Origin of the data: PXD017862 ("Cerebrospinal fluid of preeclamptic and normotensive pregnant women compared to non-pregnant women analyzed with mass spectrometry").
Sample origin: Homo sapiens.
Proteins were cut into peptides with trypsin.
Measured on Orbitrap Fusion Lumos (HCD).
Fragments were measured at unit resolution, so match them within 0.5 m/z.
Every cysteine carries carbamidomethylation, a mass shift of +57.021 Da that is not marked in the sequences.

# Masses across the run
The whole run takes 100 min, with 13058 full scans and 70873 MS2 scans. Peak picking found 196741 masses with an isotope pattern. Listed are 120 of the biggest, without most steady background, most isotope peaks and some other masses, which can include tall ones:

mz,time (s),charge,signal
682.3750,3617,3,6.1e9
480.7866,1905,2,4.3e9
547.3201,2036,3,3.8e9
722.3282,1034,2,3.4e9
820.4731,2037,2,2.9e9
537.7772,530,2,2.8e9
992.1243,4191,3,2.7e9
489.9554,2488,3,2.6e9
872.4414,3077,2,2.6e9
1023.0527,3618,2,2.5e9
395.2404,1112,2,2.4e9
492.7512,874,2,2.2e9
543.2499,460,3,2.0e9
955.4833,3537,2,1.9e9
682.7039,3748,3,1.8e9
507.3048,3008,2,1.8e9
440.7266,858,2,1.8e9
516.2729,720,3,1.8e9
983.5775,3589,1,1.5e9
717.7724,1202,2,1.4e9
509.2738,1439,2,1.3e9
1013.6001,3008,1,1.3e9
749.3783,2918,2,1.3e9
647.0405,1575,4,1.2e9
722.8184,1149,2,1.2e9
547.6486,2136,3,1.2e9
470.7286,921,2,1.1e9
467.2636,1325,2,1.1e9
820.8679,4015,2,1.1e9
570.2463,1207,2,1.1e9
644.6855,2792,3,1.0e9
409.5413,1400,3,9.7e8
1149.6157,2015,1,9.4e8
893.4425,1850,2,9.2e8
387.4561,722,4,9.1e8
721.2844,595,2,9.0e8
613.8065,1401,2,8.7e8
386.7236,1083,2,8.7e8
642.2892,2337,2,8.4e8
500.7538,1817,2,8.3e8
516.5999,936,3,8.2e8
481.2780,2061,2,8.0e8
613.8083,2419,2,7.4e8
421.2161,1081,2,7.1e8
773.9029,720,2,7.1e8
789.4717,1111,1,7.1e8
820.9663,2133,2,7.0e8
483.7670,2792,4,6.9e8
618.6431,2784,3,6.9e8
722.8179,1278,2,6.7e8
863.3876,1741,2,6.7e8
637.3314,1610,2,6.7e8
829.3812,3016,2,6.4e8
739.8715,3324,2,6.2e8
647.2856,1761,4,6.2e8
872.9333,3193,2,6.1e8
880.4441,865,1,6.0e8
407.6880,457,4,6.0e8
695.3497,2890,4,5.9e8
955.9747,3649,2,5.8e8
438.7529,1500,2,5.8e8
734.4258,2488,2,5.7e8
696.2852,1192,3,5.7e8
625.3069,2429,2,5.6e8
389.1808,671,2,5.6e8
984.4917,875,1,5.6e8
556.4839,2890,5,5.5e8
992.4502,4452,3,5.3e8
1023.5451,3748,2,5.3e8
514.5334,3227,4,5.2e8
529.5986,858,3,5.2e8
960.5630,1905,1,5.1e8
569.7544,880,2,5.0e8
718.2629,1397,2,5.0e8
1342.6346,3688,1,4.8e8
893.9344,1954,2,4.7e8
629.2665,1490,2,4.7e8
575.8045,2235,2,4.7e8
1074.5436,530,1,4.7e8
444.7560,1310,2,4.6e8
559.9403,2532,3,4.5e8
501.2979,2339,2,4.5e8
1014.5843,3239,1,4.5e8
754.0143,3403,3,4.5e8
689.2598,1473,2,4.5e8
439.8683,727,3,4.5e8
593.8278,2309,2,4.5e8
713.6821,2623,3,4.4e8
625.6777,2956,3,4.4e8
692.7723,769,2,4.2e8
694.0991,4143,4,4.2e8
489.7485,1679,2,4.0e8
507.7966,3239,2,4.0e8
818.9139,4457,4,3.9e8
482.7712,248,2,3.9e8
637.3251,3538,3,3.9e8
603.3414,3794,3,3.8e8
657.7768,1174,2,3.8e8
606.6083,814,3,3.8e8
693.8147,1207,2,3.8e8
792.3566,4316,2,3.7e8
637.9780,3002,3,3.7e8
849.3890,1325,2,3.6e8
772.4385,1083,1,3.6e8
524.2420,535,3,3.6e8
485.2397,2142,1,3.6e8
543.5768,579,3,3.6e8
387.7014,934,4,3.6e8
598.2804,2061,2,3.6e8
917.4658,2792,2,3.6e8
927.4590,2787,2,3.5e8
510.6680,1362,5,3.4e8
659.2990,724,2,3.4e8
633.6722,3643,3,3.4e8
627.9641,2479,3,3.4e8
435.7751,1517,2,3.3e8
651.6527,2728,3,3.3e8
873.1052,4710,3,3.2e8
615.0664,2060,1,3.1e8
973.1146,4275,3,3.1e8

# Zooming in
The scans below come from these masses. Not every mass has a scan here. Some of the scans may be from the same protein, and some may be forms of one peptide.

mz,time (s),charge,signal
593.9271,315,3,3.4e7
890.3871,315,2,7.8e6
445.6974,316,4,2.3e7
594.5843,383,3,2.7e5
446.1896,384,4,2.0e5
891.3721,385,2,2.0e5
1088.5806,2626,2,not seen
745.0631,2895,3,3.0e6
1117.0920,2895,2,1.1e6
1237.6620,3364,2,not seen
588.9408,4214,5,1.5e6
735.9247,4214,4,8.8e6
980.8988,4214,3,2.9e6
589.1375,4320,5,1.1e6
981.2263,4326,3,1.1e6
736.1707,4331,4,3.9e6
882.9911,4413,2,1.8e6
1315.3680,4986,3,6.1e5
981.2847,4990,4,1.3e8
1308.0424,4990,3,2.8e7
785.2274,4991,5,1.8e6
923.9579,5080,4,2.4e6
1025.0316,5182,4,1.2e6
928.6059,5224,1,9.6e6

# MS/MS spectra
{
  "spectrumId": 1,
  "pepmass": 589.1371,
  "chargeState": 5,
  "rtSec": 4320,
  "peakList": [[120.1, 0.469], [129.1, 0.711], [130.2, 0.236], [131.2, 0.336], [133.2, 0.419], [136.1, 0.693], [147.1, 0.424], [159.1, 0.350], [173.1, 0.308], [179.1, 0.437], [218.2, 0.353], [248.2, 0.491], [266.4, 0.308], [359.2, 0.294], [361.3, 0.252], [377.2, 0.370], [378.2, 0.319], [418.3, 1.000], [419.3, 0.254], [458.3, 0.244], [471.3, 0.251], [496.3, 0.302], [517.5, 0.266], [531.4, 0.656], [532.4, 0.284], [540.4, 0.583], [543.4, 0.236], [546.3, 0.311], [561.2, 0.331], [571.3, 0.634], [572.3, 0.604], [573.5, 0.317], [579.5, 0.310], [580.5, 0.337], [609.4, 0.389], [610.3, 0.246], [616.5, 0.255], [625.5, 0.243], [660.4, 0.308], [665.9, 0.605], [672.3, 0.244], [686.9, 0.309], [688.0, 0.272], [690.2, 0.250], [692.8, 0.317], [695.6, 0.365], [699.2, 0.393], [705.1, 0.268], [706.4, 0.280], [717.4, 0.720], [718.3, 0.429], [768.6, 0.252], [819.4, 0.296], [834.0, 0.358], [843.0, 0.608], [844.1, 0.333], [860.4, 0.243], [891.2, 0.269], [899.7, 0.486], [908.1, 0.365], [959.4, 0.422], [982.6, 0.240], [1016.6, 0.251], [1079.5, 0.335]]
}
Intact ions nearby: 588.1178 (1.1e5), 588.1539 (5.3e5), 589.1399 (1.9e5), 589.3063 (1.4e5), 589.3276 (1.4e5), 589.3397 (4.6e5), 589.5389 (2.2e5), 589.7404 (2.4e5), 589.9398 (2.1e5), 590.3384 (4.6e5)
Interpreted peaks: 147.1 = y1 +K | 248.2 = y2 +T | 361.3 = y3 +I | 418.3 = y4 +G | 531.4 = y5 +L | 266.4 = y5^2 | 660.4 = y6 +Q[Deamidated] | 717.4 = y7 +G | 1016.6 = y10 +SVL | 768.6 = y14^2 | 819.4 = y15^2 +T | 159.1 = b2 +SA | 359.2 = b4 +SL | 496.3 = b5 +H | 609.4 = b6 +L | 706.4 = b7 +P | 843.0 = b16^2 | 899.7 = b17^2 +L | 705.1 = b20^3 +KSV | 129.1 = y1-18 | 131.2 = a2 | 218.2 = a3 | 136.1 = Y immonium | 419.3 = y4 isotope | 532.4 = y5 isotope | 718.3 = y7 isotope
Peptide call: SASLHLPKLSITGTYDLKSVLGQ[Deamidated]LGITK
Confidence: 0.95
Next best: none in contention
Protein: Alpha-1-antitrypsin (SERPINA1, P01009)

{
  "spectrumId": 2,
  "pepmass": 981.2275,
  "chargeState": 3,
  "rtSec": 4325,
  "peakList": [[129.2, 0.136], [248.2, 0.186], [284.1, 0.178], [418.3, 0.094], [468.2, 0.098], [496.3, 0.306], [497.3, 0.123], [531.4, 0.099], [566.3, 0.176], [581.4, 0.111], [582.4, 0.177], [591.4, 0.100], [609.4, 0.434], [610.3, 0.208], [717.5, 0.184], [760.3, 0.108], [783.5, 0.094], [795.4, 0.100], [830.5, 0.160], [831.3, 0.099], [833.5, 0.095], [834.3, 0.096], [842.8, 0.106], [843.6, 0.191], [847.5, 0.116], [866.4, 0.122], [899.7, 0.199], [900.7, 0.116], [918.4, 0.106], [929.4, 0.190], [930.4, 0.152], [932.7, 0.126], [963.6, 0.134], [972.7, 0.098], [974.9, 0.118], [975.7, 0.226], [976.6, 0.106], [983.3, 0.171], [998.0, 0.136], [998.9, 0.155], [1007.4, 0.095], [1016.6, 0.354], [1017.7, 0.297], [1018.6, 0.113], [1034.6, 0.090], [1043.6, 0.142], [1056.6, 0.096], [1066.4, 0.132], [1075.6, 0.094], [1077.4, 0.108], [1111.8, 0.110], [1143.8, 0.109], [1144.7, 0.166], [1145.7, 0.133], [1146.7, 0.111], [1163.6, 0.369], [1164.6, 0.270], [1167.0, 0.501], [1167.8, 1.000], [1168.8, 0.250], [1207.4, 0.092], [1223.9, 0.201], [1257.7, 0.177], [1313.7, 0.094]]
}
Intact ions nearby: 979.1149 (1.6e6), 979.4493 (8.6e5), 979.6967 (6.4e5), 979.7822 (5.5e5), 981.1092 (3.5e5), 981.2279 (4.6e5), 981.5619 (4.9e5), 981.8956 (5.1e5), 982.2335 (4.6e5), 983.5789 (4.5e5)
The same neutral mass as scan 1, at another charge and at about the same time. Recurring here: scan 1's b5, b6, y2, y4, y5, y7 and y10.
Interpreted peaks: 248.2 = y2 +TK | 418.3 = y4 +GI | 531.4 = y5 +L | 717.5 = y7 +GQ[Deamidated] | 830.5 = y8 +L | 1016.6 = y10 +SV | 1144.7 = y11 +K | 1257.7 = y12 +L | 847.5 = y16^2 | 1167.0 = y22^2 | 1223.9 = y23^2 +L | 496.3 = b5 | 609.4 = b6 +L | 1034.6 = b10 | 963.6 = b18^2 | 1007.4 = b19^2 +S | 1056.6 = b20^2 +V | 591.4 = b6-18 | 468.2 = a5 | 899.7 = b17^2 or y25^3 | 998.0 = y19^2 or b19-18^2 | 497.3 = b5 isotope | 610.3 = b6 isotope | 831.3 = y8 isotope | 1145.7 = y11 isotope
Peptide call: SASLHLPKLSITGTYDLKSVLGQ[Deamidated]LGITK
Confidence: 0.95
Next best: none in contention
Protein: Alpha-1-antitrypsin (SERPINA1, P01009)

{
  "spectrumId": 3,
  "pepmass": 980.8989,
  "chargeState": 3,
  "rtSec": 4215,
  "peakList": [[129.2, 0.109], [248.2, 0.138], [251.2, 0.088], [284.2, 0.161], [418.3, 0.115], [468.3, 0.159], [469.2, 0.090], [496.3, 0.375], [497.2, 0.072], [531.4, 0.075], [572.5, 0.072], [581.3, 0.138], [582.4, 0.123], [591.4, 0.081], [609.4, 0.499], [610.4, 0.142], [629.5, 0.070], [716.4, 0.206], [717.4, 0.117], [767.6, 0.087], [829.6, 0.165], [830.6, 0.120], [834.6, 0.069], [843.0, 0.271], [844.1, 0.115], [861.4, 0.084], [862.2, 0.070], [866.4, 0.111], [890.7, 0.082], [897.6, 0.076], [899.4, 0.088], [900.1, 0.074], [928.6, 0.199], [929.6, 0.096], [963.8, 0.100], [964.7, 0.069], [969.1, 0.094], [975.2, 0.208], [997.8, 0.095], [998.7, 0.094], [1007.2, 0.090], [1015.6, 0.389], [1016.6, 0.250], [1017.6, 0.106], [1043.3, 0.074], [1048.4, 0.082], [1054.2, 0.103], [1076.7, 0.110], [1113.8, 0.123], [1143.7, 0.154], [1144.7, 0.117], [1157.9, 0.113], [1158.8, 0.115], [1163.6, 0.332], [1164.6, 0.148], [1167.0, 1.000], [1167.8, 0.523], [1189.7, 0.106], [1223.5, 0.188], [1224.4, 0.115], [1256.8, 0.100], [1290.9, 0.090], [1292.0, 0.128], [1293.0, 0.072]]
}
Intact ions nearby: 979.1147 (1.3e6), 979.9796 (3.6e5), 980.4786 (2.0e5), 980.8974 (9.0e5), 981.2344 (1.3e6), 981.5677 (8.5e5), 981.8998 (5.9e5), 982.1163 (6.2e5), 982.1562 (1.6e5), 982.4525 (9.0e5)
Against scan 1, this peptide measures about 0.97 Da lighter. Recurring here: scan 1's b5, b6, b16^2, y2, y4 and y5.
Interpreted peaks: 248.2 = y2 +TK | 418.3 = y4 +GI | 531.4 = y5 +L | 716.4 = y7 +GQ | 829.6 = y8 +L | 928.6 = y9 +V | 1015.6 = y10 +S | 1143.7 = y11 +K | 572.5 = y11^2 | 1256.8 = y12 +L | 897.6 = y17^2 | 997.8 = y19^2 +SI | 1054.2 = y20^2 +L | 1167.0 = y22^2 +PK | 1223.5 = y23^2 +L | 1292.0 = y24^2 +H | 496.3 = b5 | 609.4 = b6 +L | 843.0 = b16^2 | 963.8 = b18^2 +LK | 1007.2 = b19^2 +S | 1290.9 = b25^2 | 129.2 = y1-18 | 591.4 = b6-18 | 890.7 = b17-18^2 | 468.3 = a5 | 581.3 = a6 | 899.4 = b17^2 or y25^3 | 975.2 = precursor-18^3 | 497.2 = b5 isotope | 610.4 = b6 isotope | 717.4 = y7 isotope | 1144.7 = y11 isotope
Peptide call: SASLHLPKLSITGTYDLKSVLGQLGITK
Confidence: 0.99
Next best: none in contention
Protein: Alpha-1-antitrypsin (SERPINA1, P01009)

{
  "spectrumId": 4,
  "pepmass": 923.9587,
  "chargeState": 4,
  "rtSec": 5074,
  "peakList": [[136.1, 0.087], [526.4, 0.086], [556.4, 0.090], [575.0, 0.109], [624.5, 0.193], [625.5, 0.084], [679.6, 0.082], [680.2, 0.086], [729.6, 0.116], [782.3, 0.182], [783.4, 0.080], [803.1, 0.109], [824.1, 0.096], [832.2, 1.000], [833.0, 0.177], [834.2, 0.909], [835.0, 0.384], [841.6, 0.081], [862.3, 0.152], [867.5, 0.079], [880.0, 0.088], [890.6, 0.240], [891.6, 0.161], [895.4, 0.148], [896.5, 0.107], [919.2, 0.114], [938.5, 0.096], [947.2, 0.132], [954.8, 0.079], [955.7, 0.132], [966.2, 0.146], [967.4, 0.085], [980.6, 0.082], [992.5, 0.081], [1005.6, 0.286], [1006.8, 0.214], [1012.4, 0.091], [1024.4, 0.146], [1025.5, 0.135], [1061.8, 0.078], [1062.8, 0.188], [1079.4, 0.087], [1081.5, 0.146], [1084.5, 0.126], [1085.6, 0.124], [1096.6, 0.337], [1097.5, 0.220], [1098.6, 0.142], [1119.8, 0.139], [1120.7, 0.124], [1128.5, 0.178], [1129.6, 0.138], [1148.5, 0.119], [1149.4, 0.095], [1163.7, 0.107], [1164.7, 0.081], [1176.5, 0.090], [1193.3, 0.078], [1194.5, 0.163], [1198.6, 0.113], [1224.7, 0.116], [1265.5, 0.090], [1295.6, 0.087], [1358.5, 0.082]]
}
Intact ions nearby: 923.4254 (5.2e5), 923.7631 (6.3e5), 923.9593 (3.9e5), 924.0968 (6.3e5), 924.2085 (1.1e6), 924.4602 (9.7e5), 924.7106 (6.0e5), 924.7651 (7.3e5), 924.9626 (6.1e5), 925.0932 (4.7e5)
Interpreted peaks: 862.3 = y7 | 1128.5 = y9 +HE | 954.8 = y16^2 | 1005.6 = y17^2 +T | 1061.8 = y18^2 +L | 1119.8 = y19^2 +N[Deamidated] | 1193.3 = y20^2 +F | 782.3 = b7 | 895.4 = b8 +L | 1024.4 = b9 +E | 1081.5 = b10 +G | 1194.5 = b11 +L | 1176.5 = b11-18 | 867.5 = a8 | 834.2 = y14^2 or y21^3 | 890.6 = y15^2 or y23^3 | 783.4 = b7 isotope | 896.5 = b8 isotope | 1129.6 = y9 isotope
Peptide call: ADTHDEILEGLNFN[Deamidated]LTEIPEAQIHEGFQELLR
Confidence: 0.45
Next best: ADTHDEILEGLNFNLTEIPEAQ[Deamidated]IHEGFQELLR (0.15); ADTHDEILEGLNFNLTEIPEAQIHEGFQ[Deamidated]ELLR (0.15); ADTHDEILEGLNFNLTEIPEAQIHEGFQELLR via the M+1 peak (0.10); something else (0.15)
Protein: Alpha-1-antitrypsin (SERPINA1, P01009)

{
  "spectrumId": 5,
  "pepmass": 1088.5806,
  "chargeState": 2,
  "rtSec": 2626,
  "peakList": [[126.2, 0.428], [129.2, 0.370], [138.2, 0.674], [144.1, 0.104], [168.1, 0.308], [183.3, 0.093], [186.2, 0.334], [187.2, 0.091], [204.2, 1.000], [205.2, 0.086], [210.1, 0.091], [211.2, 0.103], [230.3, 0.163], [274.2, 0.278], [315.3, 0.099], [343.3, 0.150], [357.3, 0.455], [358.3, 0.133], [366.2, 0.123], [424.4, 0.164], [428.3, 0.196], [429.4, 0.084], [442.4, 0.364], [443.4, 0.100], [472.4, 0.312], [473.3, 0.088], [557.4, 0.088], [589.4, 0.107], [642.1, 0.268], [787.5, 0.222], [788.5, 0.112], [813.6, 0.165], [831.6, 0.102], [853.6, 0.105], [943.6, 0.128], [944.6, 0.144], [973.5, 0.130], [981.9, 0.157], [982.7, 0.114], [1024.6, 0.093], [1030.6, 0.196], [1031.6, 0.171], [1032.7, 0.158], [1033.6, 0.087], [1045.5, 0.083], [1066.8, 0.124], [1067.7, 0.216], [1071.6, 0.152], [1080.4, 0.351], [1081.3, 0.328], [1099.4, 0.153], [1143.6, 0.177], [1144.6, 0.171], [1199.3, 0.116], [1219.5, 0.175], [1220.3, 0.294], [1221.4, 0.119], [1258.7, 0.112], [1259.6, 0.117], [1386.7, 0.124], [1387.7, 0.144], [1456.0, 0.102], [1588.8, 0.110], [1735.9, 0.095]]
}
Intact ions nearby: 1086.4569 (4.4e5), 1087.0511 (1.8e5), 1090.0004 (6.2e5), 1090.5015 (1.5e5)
Interpreted peaks: 357.3 = y3 +PLK | 428.3 = y4 +A | 557.4 = y5 +E | 787.5 = y7 +TE | 943.6 = y9 +GV | 1030.6 = y10 +S | 1143.6 = y11 +L | 1258.7 = y12 +D | 1386.7 = y14 +GA | 981.9 = y19^2 | 343.3 = b3 +ITK | 442.4 = b4 +V | 589.4 = b5 +F | 1033.6 = b10 | 129.2 = y1-18 | 424.4 = b4-18 | 315.3 = a3 | 358.3 = y3 isotope | 443.4 = b4 isotope | 788.5 = y7 isotope
Peptide call: ITKVFSNGADLSGVTEEAPLK
Confidence: 0.99
Next best: none in contention
Protein: Alpha-1-antitrypsin (SERPINA1, P01009)

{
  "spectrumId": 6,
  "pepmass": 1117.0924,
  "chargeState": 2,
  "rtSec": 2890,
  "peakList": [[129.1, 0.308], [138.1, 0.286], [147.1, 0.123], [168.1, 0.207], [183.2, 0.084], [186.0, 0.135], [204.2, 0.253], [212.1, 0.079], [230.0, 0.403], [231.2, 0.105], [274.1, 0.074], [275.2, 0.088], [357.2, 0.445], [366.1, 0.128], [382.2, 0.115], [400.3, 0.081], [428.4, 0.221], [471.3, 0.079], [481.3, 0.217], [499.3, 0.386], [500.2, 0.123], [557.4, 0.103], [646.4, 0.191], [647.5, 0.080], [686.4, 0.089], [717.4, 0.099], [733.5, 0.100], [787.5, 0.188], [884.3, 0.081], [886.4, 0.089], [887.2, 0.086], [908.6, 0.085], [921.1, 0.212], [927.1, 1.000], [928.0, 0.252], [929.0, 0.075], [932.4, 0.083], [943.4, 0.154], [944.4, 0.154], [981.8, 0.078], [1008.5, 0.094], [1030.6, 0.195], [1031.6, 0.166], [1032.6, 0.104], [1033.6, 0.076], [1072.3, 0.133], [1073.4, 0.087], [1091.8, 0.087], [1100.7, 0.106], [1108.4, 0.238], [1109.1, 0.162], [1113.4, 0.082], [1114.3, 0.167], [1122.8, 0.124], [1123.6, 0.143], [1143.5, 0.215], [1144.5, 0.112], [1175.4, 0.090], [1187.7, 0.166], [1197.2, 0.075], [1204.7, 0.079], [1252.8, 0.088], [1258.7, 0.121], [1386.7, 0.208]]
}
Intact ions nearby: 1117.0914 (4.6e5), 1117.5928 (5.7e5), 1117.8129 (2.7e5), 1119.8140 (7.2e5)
Relative to scan 5, this peptide measures about 57.02 Da heavier. The peaks in common include scan 5's y5, y7, y9, y10, y11, y12, y14 and y19^2. Shifted by that mass: scan 5's b3 to 400.3 (b4 here), b4 to 499.3 (b5 here), b5 to 646.4 (b6 here).
Interpreted peaks: 147.1 = y1 +K | 357.2 = y3 +PL | 428.4 = y4 +A | 557.4 = y5 +E | 686.4 = y6 +E | 787.5 = y7 +T | 943.4 = y9 +GV | 1030.6 = y10 +S | 1143.5 = y11 +L | 1258.7 = y12 +D | 1386.7 = y14 +GA | 981.8 = y19^2 | 400.3 = b4 | 499.3 = b5 +V | 646.4 = b6 +F | 733.5 = b7 +S | 129.1 = y1-18 | 382.2 = b4-18 | 481.3 = b5-18 | 471.3 = a5 | 886.4 = y8 or b9-18 | 1108.4 = precursor-18^2 | 500.2 = b5 isotope | 647.5 = b6 isotope | 1144.5 = y11 isotope
Peptide call: GITKVFSNGADLSGVTEEAPLK
Confidence: 0.99
Next best: none in contention
Protein: Alpha-1-antitrypsin (SERPINA1, P01009)

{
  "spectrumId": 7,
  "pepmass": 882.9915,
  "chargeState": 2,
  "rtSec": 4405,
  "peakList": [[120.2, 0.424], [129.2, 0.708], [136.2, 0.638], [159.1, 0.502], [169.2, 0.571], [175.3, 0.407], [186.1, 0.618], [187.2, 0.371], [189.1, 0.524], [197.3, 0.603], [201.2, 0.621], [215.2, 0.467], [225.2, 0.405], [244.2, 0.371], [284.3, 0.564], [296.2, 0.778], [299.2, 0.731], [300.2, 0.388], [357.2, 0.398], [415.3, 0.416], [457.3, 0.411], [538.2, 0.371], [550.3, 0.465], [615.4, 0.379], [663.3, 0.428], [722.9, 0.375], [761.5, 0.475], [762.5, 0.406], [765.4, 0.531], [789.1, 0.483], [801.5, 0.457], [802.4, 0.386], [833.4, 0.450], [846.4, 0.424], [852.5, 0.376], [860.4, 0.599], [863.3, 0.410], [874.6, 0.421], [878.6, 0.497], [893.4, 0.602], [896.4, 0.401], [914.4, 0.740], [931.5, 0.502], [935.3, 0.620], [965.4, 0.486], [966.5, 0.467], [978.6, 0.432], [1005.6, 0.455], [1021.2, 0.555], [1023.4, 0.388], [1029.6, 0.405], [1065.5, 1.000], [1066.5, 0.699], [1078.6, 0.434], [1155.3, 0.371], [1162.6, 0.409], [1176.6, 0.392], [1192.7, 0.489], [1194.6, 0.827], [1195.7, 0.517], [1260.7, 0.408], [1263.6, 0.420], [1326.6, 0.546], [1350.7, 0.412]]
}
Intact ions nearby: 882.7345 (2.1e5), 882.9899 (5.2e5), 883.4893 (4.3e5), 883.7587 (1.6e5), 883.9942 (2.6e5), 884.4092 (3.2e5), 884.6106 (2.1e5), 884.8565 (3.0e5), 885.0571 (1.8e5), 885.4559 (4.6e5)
Interpreted peaks: 189.1 = y2 +LG | 801.5 = y8 | 914.4 = y9 +L | 1029.6 = y10 +D | 1192.7 = y11 +Y | 1350.7 = y13 +GT | 201.2 = b2 +LS | 415.3 = b4 +IT | 299.2 = y3-18 | 296.2 = b3-18 | 136.2 = Y immonium
Peptide call: LSITGTYDLKSVLGQLG
Confidence: 0.90
Next best: none in contention
Protein: Alpha-1-antitrypsin (SERPINA1, P01009)

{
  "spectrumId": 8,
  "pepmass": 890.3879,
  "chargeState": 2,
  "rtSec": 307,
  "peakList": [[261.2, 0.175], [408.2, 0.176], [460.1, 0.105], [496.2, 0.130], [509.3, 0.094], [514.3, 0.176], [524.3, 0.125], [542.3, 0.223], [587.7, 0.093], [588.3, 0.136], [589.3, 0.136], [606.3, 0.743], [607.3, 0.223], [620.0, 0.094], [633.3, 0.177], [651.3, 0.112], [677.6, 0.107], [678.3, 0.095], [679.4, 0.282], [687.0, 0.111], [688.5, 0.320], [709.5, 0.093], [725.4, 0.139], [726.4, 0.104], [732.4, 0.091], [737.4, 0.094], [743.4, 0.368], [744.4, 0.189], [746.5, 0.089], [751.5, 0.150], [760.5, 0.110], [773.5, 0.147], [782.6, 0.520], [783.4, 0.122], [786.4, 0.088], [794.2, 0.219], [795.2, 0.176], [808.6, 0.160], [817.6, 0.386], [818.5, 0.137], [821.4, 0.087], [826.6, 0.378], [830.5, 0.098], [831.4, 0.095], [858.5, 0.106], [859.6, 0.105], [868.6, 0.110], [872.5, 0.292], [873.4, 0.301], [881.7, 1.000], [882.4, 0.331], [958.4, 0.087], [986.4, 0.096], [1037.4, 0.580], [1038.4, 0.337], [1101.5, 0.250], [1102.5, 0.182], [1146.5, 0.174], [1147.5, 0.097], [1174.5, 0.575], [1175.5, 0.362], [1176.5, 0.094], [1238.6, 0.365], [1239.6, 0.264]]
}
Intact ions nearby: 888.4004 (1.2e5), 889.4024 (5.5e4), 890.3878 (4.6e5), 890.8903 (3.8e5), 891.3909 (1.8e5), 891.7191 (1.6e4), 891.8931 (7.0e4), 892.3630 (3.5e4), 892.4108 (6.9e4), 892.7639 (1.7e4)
Interpreted peaks: 261.2 = y2 +NK | 408.2 = y3 +F | 509.3 = y4 +T | 606.3 = y5 +P | 743.4 = y6 +H | 858.5 = y7 +D | 986.4 = y8 +Q | 1101.5 = y9 +D | 1238.6 = y10 +H | 620.0 = y10^2 | 688.5 = y11^2 +H | 782.6 = y13^2 +TS | 542.3 = b5 | 679.4 = b6 +H | 794.2 = b7 +D | 1037.4 = b9 +QD | 1174.5 = b10 +H | 760.5 = b13^2 +PTF | 817.6 = b14^2 +N | 588.3 = y5-18 | 589.3 = y5-17 | 725.4 = y6-18 | 524.3 = b5-18 | 514.3 = a5 | 651.3 = a6 | 1146.5 = a10 | 881.7 = precursor-18^2 | 607.3 = y5 isotope | 744.4 = y6 isotope | 1038.4 = b9 isotope | 1102.5 = y9 isotope | 1175.5 = b10 isotope | 1239.6 = y10 isotope
Peptide call: TDTSHHDQDHPTFNK
Confidence: 0.99
Next best: none in contention
Protein: Alpha-1-antitrypsin (SERPINA1, P01009)

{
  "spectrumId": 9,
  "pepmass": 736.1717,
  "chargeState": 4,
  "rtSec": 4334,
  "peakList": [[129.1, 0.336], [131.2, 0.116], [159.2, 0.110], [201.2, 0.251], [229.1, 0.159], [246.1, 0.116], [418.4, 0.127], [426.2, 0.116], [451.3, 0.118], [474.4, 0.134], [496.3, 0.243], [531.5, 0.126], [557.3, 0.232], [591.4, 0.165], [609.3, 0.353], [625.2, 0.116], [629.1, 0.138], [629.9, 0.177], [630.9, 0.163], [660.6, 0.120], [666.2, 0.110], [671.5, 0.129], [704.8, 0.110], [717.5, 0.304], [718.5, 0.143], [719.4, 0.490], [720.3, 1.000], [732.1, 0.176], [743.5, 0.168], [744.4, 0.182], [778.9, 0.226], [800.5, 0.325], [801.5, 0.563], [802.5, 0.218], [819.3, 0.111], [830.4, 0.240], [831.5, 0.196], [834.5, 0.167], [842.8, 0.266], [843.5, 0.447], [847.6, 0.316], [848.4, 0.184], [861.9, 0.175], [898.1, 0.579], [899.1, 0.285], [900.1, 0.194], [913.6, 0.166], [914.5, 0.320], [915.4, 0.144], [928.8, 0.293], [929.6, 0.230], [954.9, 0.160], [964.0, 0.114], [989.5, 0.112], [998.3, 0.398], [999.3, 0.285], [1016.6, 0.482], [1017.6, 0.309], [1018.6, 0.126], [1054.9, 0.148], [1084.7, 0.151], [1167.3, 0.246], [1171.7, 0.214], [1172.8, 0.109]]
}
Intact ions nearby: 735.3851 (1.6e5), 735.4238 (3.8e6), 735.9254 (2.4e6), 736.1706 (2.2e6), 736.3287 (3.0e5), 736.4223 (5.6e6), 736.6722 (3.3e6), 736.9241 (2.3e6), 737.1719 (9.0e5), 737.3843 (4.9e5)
The same neutral mass as scan 2, in a different charge state and at about the same time. Shared peaks include that scan's b6, b18^2, y5, y7, y8, y10, y16^2 and y22^2.
Interpreted peaks: 531.5 = y5 | 717.5 = y7 +GQ[Deamidated] | 830.4 = y8 +L | 1016.6 = y10 +SV | 819.3 = y15^2 | 847.6 = y16^2 +G | 898.1 = y17^2 +T | 998.3 = y19^2 +SI | 1054.9 = y20^2 +L | 1167.3 = y22^2 +PK | 928.8 = y26^3 | 159.2 = b2 +SA | 246.1 = b3 +S | 496.3 = b5 +LH | 609.3 = b6 +L | 834.5 = b8 +PK | 474.4 = b9^2 +L | 964.0 = b18^2 | 129.1 = y1-18 | 591.4 = b6-18 | 131.2 = a2 | 718.5 = y7 isotope | 1017.6 = y10 isotope
Peptide call: SASLHLPKLSITGTYDLKSVLGQ[Deamidated]LGITK
Confidence: 0.98
Next best: none in contention
Protein: Alpha-1-antitrypsin (SERPINA1, P01009)

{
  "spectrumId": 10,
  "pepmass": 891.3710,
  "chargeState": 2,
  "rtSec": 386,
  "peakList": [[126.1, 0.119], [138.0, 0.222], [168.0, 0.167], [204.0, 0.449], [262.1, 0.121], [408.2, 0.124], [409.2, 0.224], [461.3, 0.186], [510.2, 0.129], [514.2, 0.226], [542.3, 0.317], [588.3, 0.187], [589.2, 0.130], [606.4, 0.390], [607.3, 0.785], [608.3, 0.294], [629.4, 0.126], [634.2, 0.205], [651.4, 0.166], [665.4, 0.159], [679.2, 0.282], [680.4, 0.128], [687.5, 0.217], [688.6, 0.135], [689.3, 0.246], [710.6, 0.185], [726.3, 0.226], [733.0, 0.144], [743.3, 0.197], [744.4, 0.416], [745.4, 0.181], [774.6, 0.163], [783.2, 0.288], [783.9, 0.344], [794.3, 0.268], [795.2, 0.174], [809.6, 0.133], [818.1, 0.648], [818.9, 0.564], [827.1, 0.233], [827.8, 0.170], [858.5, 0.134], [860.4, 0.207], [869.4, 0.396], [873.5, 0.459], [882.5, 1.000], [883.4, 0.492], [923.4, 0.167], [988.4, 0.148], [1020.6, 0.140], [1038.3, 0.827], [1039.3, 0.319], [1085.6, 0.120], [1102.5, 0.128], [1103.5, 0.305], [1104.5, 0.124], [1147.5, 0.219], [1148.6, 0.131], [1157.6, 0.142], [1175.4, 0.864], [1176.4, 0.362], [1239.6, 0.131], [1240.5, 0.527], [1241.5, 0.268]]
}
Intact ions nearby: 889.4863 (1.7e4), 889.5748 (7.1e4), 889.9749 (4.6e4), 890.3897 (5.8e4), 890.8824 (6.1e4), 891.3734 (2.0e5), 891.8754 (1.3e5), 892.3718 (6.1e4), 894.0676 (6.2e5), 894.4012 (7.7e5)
Compared with scan 8, this peptide measures about 1.97 Da heavier. Shared peaks include scan 8's b5, b6 and b7.
Interpreted peaks: 262.1 = y2 +N[Deamidated]K | 409.2 = y3 +F | 510.2 = y4 +T | 607.3 = y5 +P | 744.4 = y6 +H | 988.4 = y8 +Q[Deamidated]D | 1103.5 = y9 +D | 1240.5 = y10 +H | 689.3 = y11^2 +H | 733.0 = y12^2 +S | 542.3 = b5 | 679.2 = b6 +H | 794.3 = b7 +D | 923.4 = b8 +Q[Deamidated] | 1038.3 = b9 +D | 1175.4 = b10 +H | 588.3 = b10^2 | 687.5 = b12^2 +PT | 726.3 = y6-18 | 514.2 = a5 | 651.4 = a6 | 882.5 = precursor-18^2 | 608.3 = y5 isotope | 745.4 = y6 isotope | 795.2 = b7 isotope | 1039.3 = b9 isotope | 1104.5 = y9 isotope | 1176.4 = b10 isotope | 1241.5 = y10 isotope
Peptide call: TDTSHHDQ[Deamidated]DHPTFN[Deamidated]K
Confidence: 0.90
Next best: none in contention
Protein: Alpha-1-antitrypsin (SERPINA1, P01009)

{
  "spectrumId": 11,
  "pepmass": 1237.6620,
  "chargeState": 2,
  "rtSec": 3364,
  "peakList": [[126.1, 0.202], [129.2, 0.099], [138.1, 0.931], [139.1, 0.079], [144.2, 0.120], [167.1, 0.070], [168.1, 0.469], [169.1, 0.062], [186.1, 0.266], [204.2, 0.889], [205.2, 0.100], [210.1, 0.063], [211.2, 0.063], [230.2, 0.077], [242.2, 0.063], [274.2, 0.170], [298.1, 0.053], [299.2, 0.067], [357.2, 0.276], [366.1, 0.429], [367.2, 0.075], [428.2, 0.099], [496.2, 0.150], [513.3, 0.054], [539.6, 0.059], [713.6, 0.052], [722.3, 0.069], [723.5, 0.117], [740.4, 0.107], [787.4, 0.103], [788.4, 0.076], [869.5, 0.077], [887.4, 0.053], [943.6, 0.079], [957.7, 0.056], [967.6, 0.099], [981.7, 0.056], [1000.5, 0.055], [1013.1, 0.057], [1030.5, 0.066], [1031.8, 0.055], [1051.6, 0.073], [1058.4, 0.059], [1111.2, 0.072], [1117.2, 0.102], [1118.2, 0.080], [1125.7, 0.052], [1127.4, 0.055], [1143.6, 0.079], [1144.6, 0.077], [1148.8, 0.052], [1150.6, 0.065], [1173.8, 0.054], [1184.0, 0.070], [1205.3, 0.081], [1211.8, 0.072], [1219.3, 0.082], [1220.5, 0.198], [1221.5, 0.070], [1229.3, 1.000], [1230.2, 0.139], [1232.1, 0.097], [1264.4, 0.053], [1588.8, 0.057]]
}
Compared with scan 6, the neutral mass is about 241.14 Da heavier. Recurring here: that scan's y3, y4, y7, y9, y10, y11 and y19^2. Shifted by that mass: that scan's b5 to 740.4 (b7 here), b6 to 887.4 (b8 here).
Interpreted peaks: 357.2 = y3 +PLK | 428.2 = y4 +A | 787.4 = y7 +TEE | 943.6 = y9 +GV | 1030.5 = y10 +S | 1143.6 = y11 +L | 981.7 = y19^2 | 1117.2 = y22^2 +GIT | 1173.8 = y23^2 +L | 299.2 = b3 +QLG | 513.3 = b5 +IT | 740.4 = b7 +KV | 887.4 = b8 +F | 1588.8 = b16 | 129.2 = y1-18 | 1125.7 = y11-18 | 496.2 = b5-17 | 722.3 = b7-18 | 723.5 = b7-17 | 1127.4 = b11-18
Peptide call: QLGITKVFSNGADLSGVTEEAPLK
Confidence: 0.99
Next best: none in contention
Protein: Alpha-1-antitrypsin (SERPINA1, P01009)

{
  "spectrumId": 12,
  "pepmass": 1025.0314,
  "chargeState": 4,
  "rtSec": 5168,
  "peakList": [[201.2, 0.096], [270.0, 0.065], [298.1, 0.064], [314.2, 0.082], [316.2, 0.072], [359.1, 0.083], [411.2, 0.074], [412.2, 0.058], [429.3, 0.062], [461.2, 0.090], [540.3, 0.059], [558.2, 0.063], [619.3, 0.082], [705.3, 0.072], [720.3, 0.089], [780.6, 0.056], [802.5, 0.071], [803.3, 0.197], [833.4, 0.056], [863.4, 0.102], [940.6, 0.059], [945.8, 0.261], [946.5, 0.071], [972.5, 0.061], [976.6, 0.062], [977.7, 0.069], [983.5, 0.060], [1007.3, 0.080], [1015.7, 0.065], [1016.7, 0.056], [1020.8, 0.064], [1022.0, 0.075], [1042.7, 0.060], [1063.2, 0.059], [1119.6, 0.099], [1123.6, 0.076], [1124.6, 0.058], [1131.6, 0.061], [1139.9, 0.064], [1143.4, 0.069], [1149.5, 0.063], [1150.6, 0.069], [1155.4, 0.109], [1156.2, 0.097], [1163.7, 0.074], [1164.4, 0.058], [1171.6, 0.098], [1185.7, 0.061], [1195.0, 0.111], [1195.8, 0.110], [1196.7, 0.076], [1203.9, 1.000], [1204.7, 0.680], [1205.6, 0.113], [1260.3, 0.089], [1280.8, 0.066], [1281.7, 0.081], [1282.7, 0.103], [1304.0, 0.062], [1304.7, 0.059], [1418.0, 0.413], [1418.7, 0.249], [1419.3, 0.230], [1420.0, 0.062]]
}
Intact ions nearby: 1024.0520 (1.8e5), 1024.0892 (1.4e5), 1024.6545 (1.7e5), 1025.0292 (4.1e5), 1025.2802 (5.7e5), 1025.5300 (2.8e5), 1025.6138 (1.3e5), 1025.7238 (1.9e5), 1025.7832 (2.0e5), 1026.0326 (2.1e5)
Interpreted peaks: 619.3 = y5 | 863.4 = y7 +MI | 976.6 = y8 +L | 1123.6 = y9 +F | 1155.4 = y19^2 | 1203.9 = y20^2 +P | 1260.3 = y21^2 +I | 1304.0 = y22^2 +S | 1418.0 = y24^2 +PM | 945.8 = y24^3 | 359.1 = b4 | 558.2 = b7 +AGA | 1149.5 = b12 | 540.3 = b7-18 | 1131.6 = b12-18 | 1185.7 = b23-18^2 | 1007.3 = b20^2 or y26^3 | 1195.0 = b23^2 or y20-18^2 | 1124.6 = y9 isotope
Peptide call: GTEAAGAMFLEAIPMSIPPEVKFNKPFVFLMIEQNTK via the M+1 peak
Confidence: 0.85
Next best: something else (0.15)
Protein: Alpha-1-antitrypsin (SERPINA1, P01009)

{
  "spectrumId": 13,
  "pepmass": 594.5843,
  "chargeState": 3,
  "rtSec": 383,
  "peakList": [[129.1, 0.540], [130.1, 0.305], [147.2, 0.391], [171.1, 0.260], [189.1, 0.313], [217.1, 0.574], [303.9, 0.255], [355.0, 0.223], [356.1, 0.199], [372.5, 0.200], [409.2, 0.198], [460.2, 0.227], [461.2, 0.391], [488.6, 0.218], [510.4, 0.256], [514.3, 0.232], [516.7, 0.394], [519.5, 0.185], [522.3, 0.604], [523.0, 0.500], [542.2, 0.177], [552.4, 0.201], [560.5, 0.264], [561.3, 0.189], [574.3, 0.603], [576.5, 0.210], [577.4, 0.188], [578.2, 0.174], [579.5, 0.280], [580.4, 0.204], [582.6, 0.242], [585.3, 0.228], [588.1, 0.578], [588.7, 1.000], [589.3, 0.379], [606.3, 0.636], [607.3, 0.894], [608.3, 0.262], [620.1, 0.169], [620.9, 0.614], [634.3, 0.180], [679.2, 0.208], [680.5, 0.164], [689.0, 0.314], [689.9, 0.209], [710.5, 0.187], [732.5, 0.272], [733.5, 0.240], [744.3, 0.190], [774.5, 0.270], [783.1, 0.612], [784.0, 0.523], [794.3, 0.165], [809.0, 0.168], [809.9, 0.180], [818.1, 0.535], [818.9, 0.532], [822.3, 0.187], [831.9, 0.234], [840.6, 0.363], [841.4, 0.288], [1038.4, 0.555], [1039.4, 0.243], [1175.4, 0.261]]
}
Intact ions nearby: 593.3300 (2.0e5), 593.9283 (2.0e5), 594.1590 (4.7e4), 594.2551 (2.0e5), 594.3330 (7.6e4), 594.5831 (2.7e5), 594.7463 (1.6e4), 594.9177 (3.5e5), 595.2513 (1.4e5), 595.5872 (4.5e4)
Same neutral mass as scan 10, in a different charge state and at about the same time. The peaks in common include that scan's b7, b9, b10, b10^2, y3, y4, y5 and y6.
Interpreted peaks: 147.2 = y1 +K | 409.2 = y3 +FN[Deamidated] | 510.4 = y4 +T | 607.3 = y5 +P | 744.3 = y6 +H | 552.4 = y9^2 +DQ[Deamidated]D | 620.9 = y10^2 +H | 460.2 = y11^3 +H | 523.0 = y13^3 +TS | 840.6 = y14^2 +D | 217.1 = b2 +TD | 542.2 = b5 +TSH | 679.2 = b6 +H | 794.3 = b7 +D | 1038.4 = b9 +Q[Deamidated]D | 1175.4 = b10 +H | 588.1 = b10^2 | 818.1 = b14^2 | 129.1 = y1-18 | 680.5 = y11-18^2 | 774.5 = y13-18^2 | 831.9 = y14-18^2 | 189.1 = a2 | 514.3 = a5 | 608.3 = y5 isotope | 1039.4 = b9 isotope
Peptide call: TDTSHHDQ[Deamidated]DHPTFN[Deamidated]K
Confidence: 0.95
Next best: none in contention
Protein: Alpha-1-antitrypsin (SERPINA1, P01009)

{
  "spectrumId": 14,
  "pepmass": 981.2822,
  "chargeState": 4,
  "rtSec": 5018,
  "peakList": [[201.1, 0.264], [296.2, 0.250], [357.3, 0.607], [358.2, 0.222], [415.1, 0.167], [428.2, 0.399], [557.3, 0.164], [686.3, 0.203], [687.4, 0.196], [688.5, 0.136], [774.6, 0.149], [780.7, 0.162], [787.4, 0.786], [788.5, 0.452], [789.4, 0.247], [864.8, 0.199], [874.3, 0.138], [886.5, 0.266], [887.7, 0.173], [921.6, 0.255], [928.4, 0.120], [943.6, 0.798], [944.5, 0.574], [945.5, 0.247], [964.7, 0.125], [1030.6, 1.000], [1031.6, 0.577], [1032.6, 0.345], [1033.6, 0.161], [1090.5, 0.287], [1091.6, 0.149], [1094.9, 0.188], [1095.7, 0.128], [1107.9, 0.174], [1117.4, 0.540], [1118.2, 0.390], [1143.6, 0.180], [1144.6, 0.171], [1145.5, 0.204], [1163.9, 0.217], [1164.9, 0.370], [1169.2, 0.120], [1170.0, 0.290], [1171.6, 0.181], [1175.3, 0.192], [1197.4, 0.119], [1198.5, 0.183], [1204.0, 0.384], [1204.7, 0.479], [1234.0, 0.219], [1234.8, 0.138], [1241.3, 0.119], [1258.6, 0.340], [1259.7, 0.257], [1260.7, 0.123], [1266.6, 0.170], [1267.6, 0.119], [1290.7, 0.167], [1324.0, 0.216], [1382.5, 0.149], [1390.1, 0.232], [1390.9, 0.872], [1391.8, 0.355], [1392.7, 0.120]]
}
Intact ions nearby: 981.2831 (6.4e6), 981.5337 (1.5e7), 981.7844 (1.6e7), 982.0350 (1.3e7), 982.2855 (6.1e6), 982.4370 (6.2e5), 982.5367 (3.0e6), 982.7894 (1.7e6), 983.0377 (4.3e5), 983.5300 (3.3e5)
Relative to scan 11, the neutral mass is about 1447.79 Da heavier. The peaks in common include that scan's y3, y4, y7, y9, y10 and y11.
Interpreted peaks: 357.3 = y3 +PLK | 428.2 = y4 +A | 557.3 = y5 +E | 686.3 = y6 +E | 787.4 = y7 +T | 886.5 = y8 +V | 943.6 = y9 +G | 1030.6 = y10 +S | 1143.6 = y11 +L | 1258.6 = y12 +D | 1266.6 = y25^2 | 1204.0 = y35^3 | 201.1 = b2 +LS | 415.1 = b4 +IT | 1094.9 = b21^2 | 296.2 = b3-18 | 1117.4 = y22^2 or y32^3 | 788.5 = y7 isotope | 887.7 = y8 isotope | 944.5 = y9 isotope | 1031.6 = y10 isotope | 1259.7 = y12 isotope
Peptide call: LSITGTYDLKSVLGQLGITKVFSNGADLSGVTEEAPLK
Confidence: 0.99
Next best: none in contention
Protein: Alpha-1-antitrypsin (SERPINA1, P01009)

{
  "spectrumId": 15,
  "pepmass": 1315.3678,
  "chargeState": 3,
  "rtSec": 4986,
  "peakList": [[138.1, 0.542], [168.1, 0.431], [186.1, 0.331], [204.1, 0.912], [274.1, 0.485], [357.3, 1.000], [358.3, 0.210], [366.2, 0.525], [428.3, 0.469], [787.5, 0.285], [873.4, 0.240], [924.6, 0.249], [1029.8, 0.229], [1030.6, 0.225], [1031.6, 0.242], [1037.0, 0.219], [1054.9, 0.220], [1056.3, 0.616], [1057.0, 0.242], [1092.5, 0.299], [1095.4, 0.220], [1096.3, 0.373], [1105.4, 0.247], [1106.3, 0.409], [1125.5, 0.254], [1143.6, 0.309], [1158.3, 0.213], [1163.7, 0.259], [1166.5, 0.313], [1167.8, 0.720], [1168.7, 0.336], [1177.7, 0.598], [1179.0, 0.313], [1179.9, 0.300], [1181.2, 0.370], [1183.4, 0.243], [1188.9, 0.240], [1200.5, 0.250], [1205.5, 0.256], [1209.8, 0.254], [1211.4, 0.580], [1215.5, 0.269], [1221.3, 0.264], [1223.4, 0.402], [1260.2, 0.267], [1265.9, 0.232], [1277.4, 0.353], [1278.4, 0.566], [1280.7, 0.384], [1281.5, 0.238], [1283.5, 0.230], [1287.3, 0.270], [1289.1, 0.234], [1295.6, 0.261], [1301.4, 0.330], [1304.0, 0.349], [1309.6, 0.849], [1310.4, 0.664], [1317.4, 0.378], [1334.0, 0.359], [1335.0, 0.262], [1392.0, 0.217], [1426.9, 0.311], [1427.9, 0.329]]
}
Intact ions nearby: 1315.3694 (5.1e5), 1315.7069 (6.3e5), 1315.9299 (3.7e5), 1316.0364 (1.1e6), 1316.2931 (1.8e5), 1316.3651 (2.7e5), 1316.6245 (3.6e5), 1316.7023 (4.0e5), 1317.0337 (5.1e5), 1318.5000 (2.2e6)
Interpreted peaks: 357.3 = y3 +PLK | 428.3 = y4 +A | 787.5 = y7 +TEE | 1143.6 = y11 | 1280.7 = y12 +D[Cation:Na] | 1277.4 = y25^2 | 1334.0 = y26^2 +L | 1426.9 = y28^2 +SV | 1158.3 = y33^3 | 1177.7 = y34^3 +G | 1092.5 = b10 | 1392.0 = b13 +SVL | 1125.5 = y11-18 | 1211.4 = y35^3 or b23^2 | 1309.6 = precursor-18^3 | 358.3 = y3 isotope
Peptide call: LSITGTYDLKSVLGQLGITKVFSNGADLSGVTEEAPLK with a sodium ion in place of a proton (+21.982 Da); the site is not settled
Confidence: 0.40
Next best: something else (0.60)
Protein: Alpha-1-antitrypsin (SERPINA1, P01009), if the peptide is right

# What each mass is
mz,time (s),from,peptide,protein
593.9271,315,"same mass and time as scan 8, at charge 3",TDTSHHDQDHPTFNK,SERPINA1
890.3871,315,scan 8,TDTSHHDQDHPTFNK,SERPINA1
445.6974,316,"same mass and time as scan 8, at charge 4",TDTSHHDQDHPTFNK,SERPINA1
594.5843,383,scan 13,TDTSHHDQ[Deamidated]DHPTFN[Deamidated]K,SERPINA1
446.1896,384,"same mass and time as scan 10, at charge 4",TDTSHHDQ[Deamidated]DHPTFN[Deamidated]K,SERPINA1
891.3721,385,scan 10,TDTSHHDQ[Deamidated]DHPTFN[Deamidated]K,SERPINA1
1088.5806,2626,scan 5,ITKVFSNGADLSGVTEEAPLK,SERPINA1
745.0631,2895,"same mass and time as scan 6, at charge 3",GITKVFSNGADLSGVTEEAPLK,SERPINA1
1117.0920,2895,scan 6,GITKVFSNGADLSGVTEEAPLK,SERPINA1
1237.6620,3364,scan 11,QLGITKVFSNGADLSGVTEEAPLK,SERPINA1
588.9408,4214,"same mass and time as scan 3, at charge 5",SASLHLPKLSITGTYDLKSVLGQLGITK,SERPINA1
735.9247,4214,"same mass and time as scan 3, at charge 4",SASLHLPKLSITGTYDLKSVLGQLGITK,SERPINA1
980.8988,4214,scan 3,SASLHLPKLSITGTYDLKSVLGQLGITK,SERPINA1
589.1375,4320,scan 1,SASLHLPKLSITGTYDLKSVLGQ[Deamidated]LGITK,SERPINA1
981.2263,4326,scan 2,SASLHLPKLSITGTYDLKSVLGQ[Deamidated]LGITK,SERPINA1
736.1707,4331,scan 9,SASLHLPKLSITGTYDLKSVLGQ[Deamidated]LGITK,SERPINA1
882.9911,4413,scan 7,LSITGTYDLKSVLGQLG,SERPINA1
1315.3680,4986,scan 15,"LSITGTYDLKSVLGQLGITKVFSNGADLSGVTEEAPLK and a sodium ion in place of a proton (+21.982 Da), position not fixed by the fragments (only a guess)","SERPINA1, if the peptide is right"
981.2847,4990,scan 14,LSITGTYDLKSVLGQLGITKVFSNGADLSGVTEEAPLK,SERPINA1
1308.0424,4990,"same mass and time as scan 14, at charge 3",LSITGTYDLKSVLGQLGITKVFSNGADLSGVTEEAPLK,SERPINA1
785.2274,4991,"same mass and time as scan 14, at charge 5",LSITGTYDLKSVLGQLGITKVFSNGADLSGVTEEAPLK,SERPINA1
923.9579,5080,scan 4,ADTHDEILEGLNFN[Deamidated]LTEIPEAQIHEGFQELLR (modification uncertain),SERPINA1
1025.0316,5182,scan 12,GTEAAGAMFLEAIPMSIPPEVKFNKPFVFLMIEQNTK via the M+1 peak,SERPINA1
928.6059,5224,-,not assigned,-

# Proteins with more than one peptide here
- Scans 1, 2, 3, 4, 5, 6, 7, 8, 9, 10, 11, 12, 13 and 14: 9 peptides of Alpha-1-antitrypsin (SERPINA1, P01009). These scans cover residues 35-49, 94-125, 307-352 and 368-404 of its 418 residues. Scan 15 may belong here too.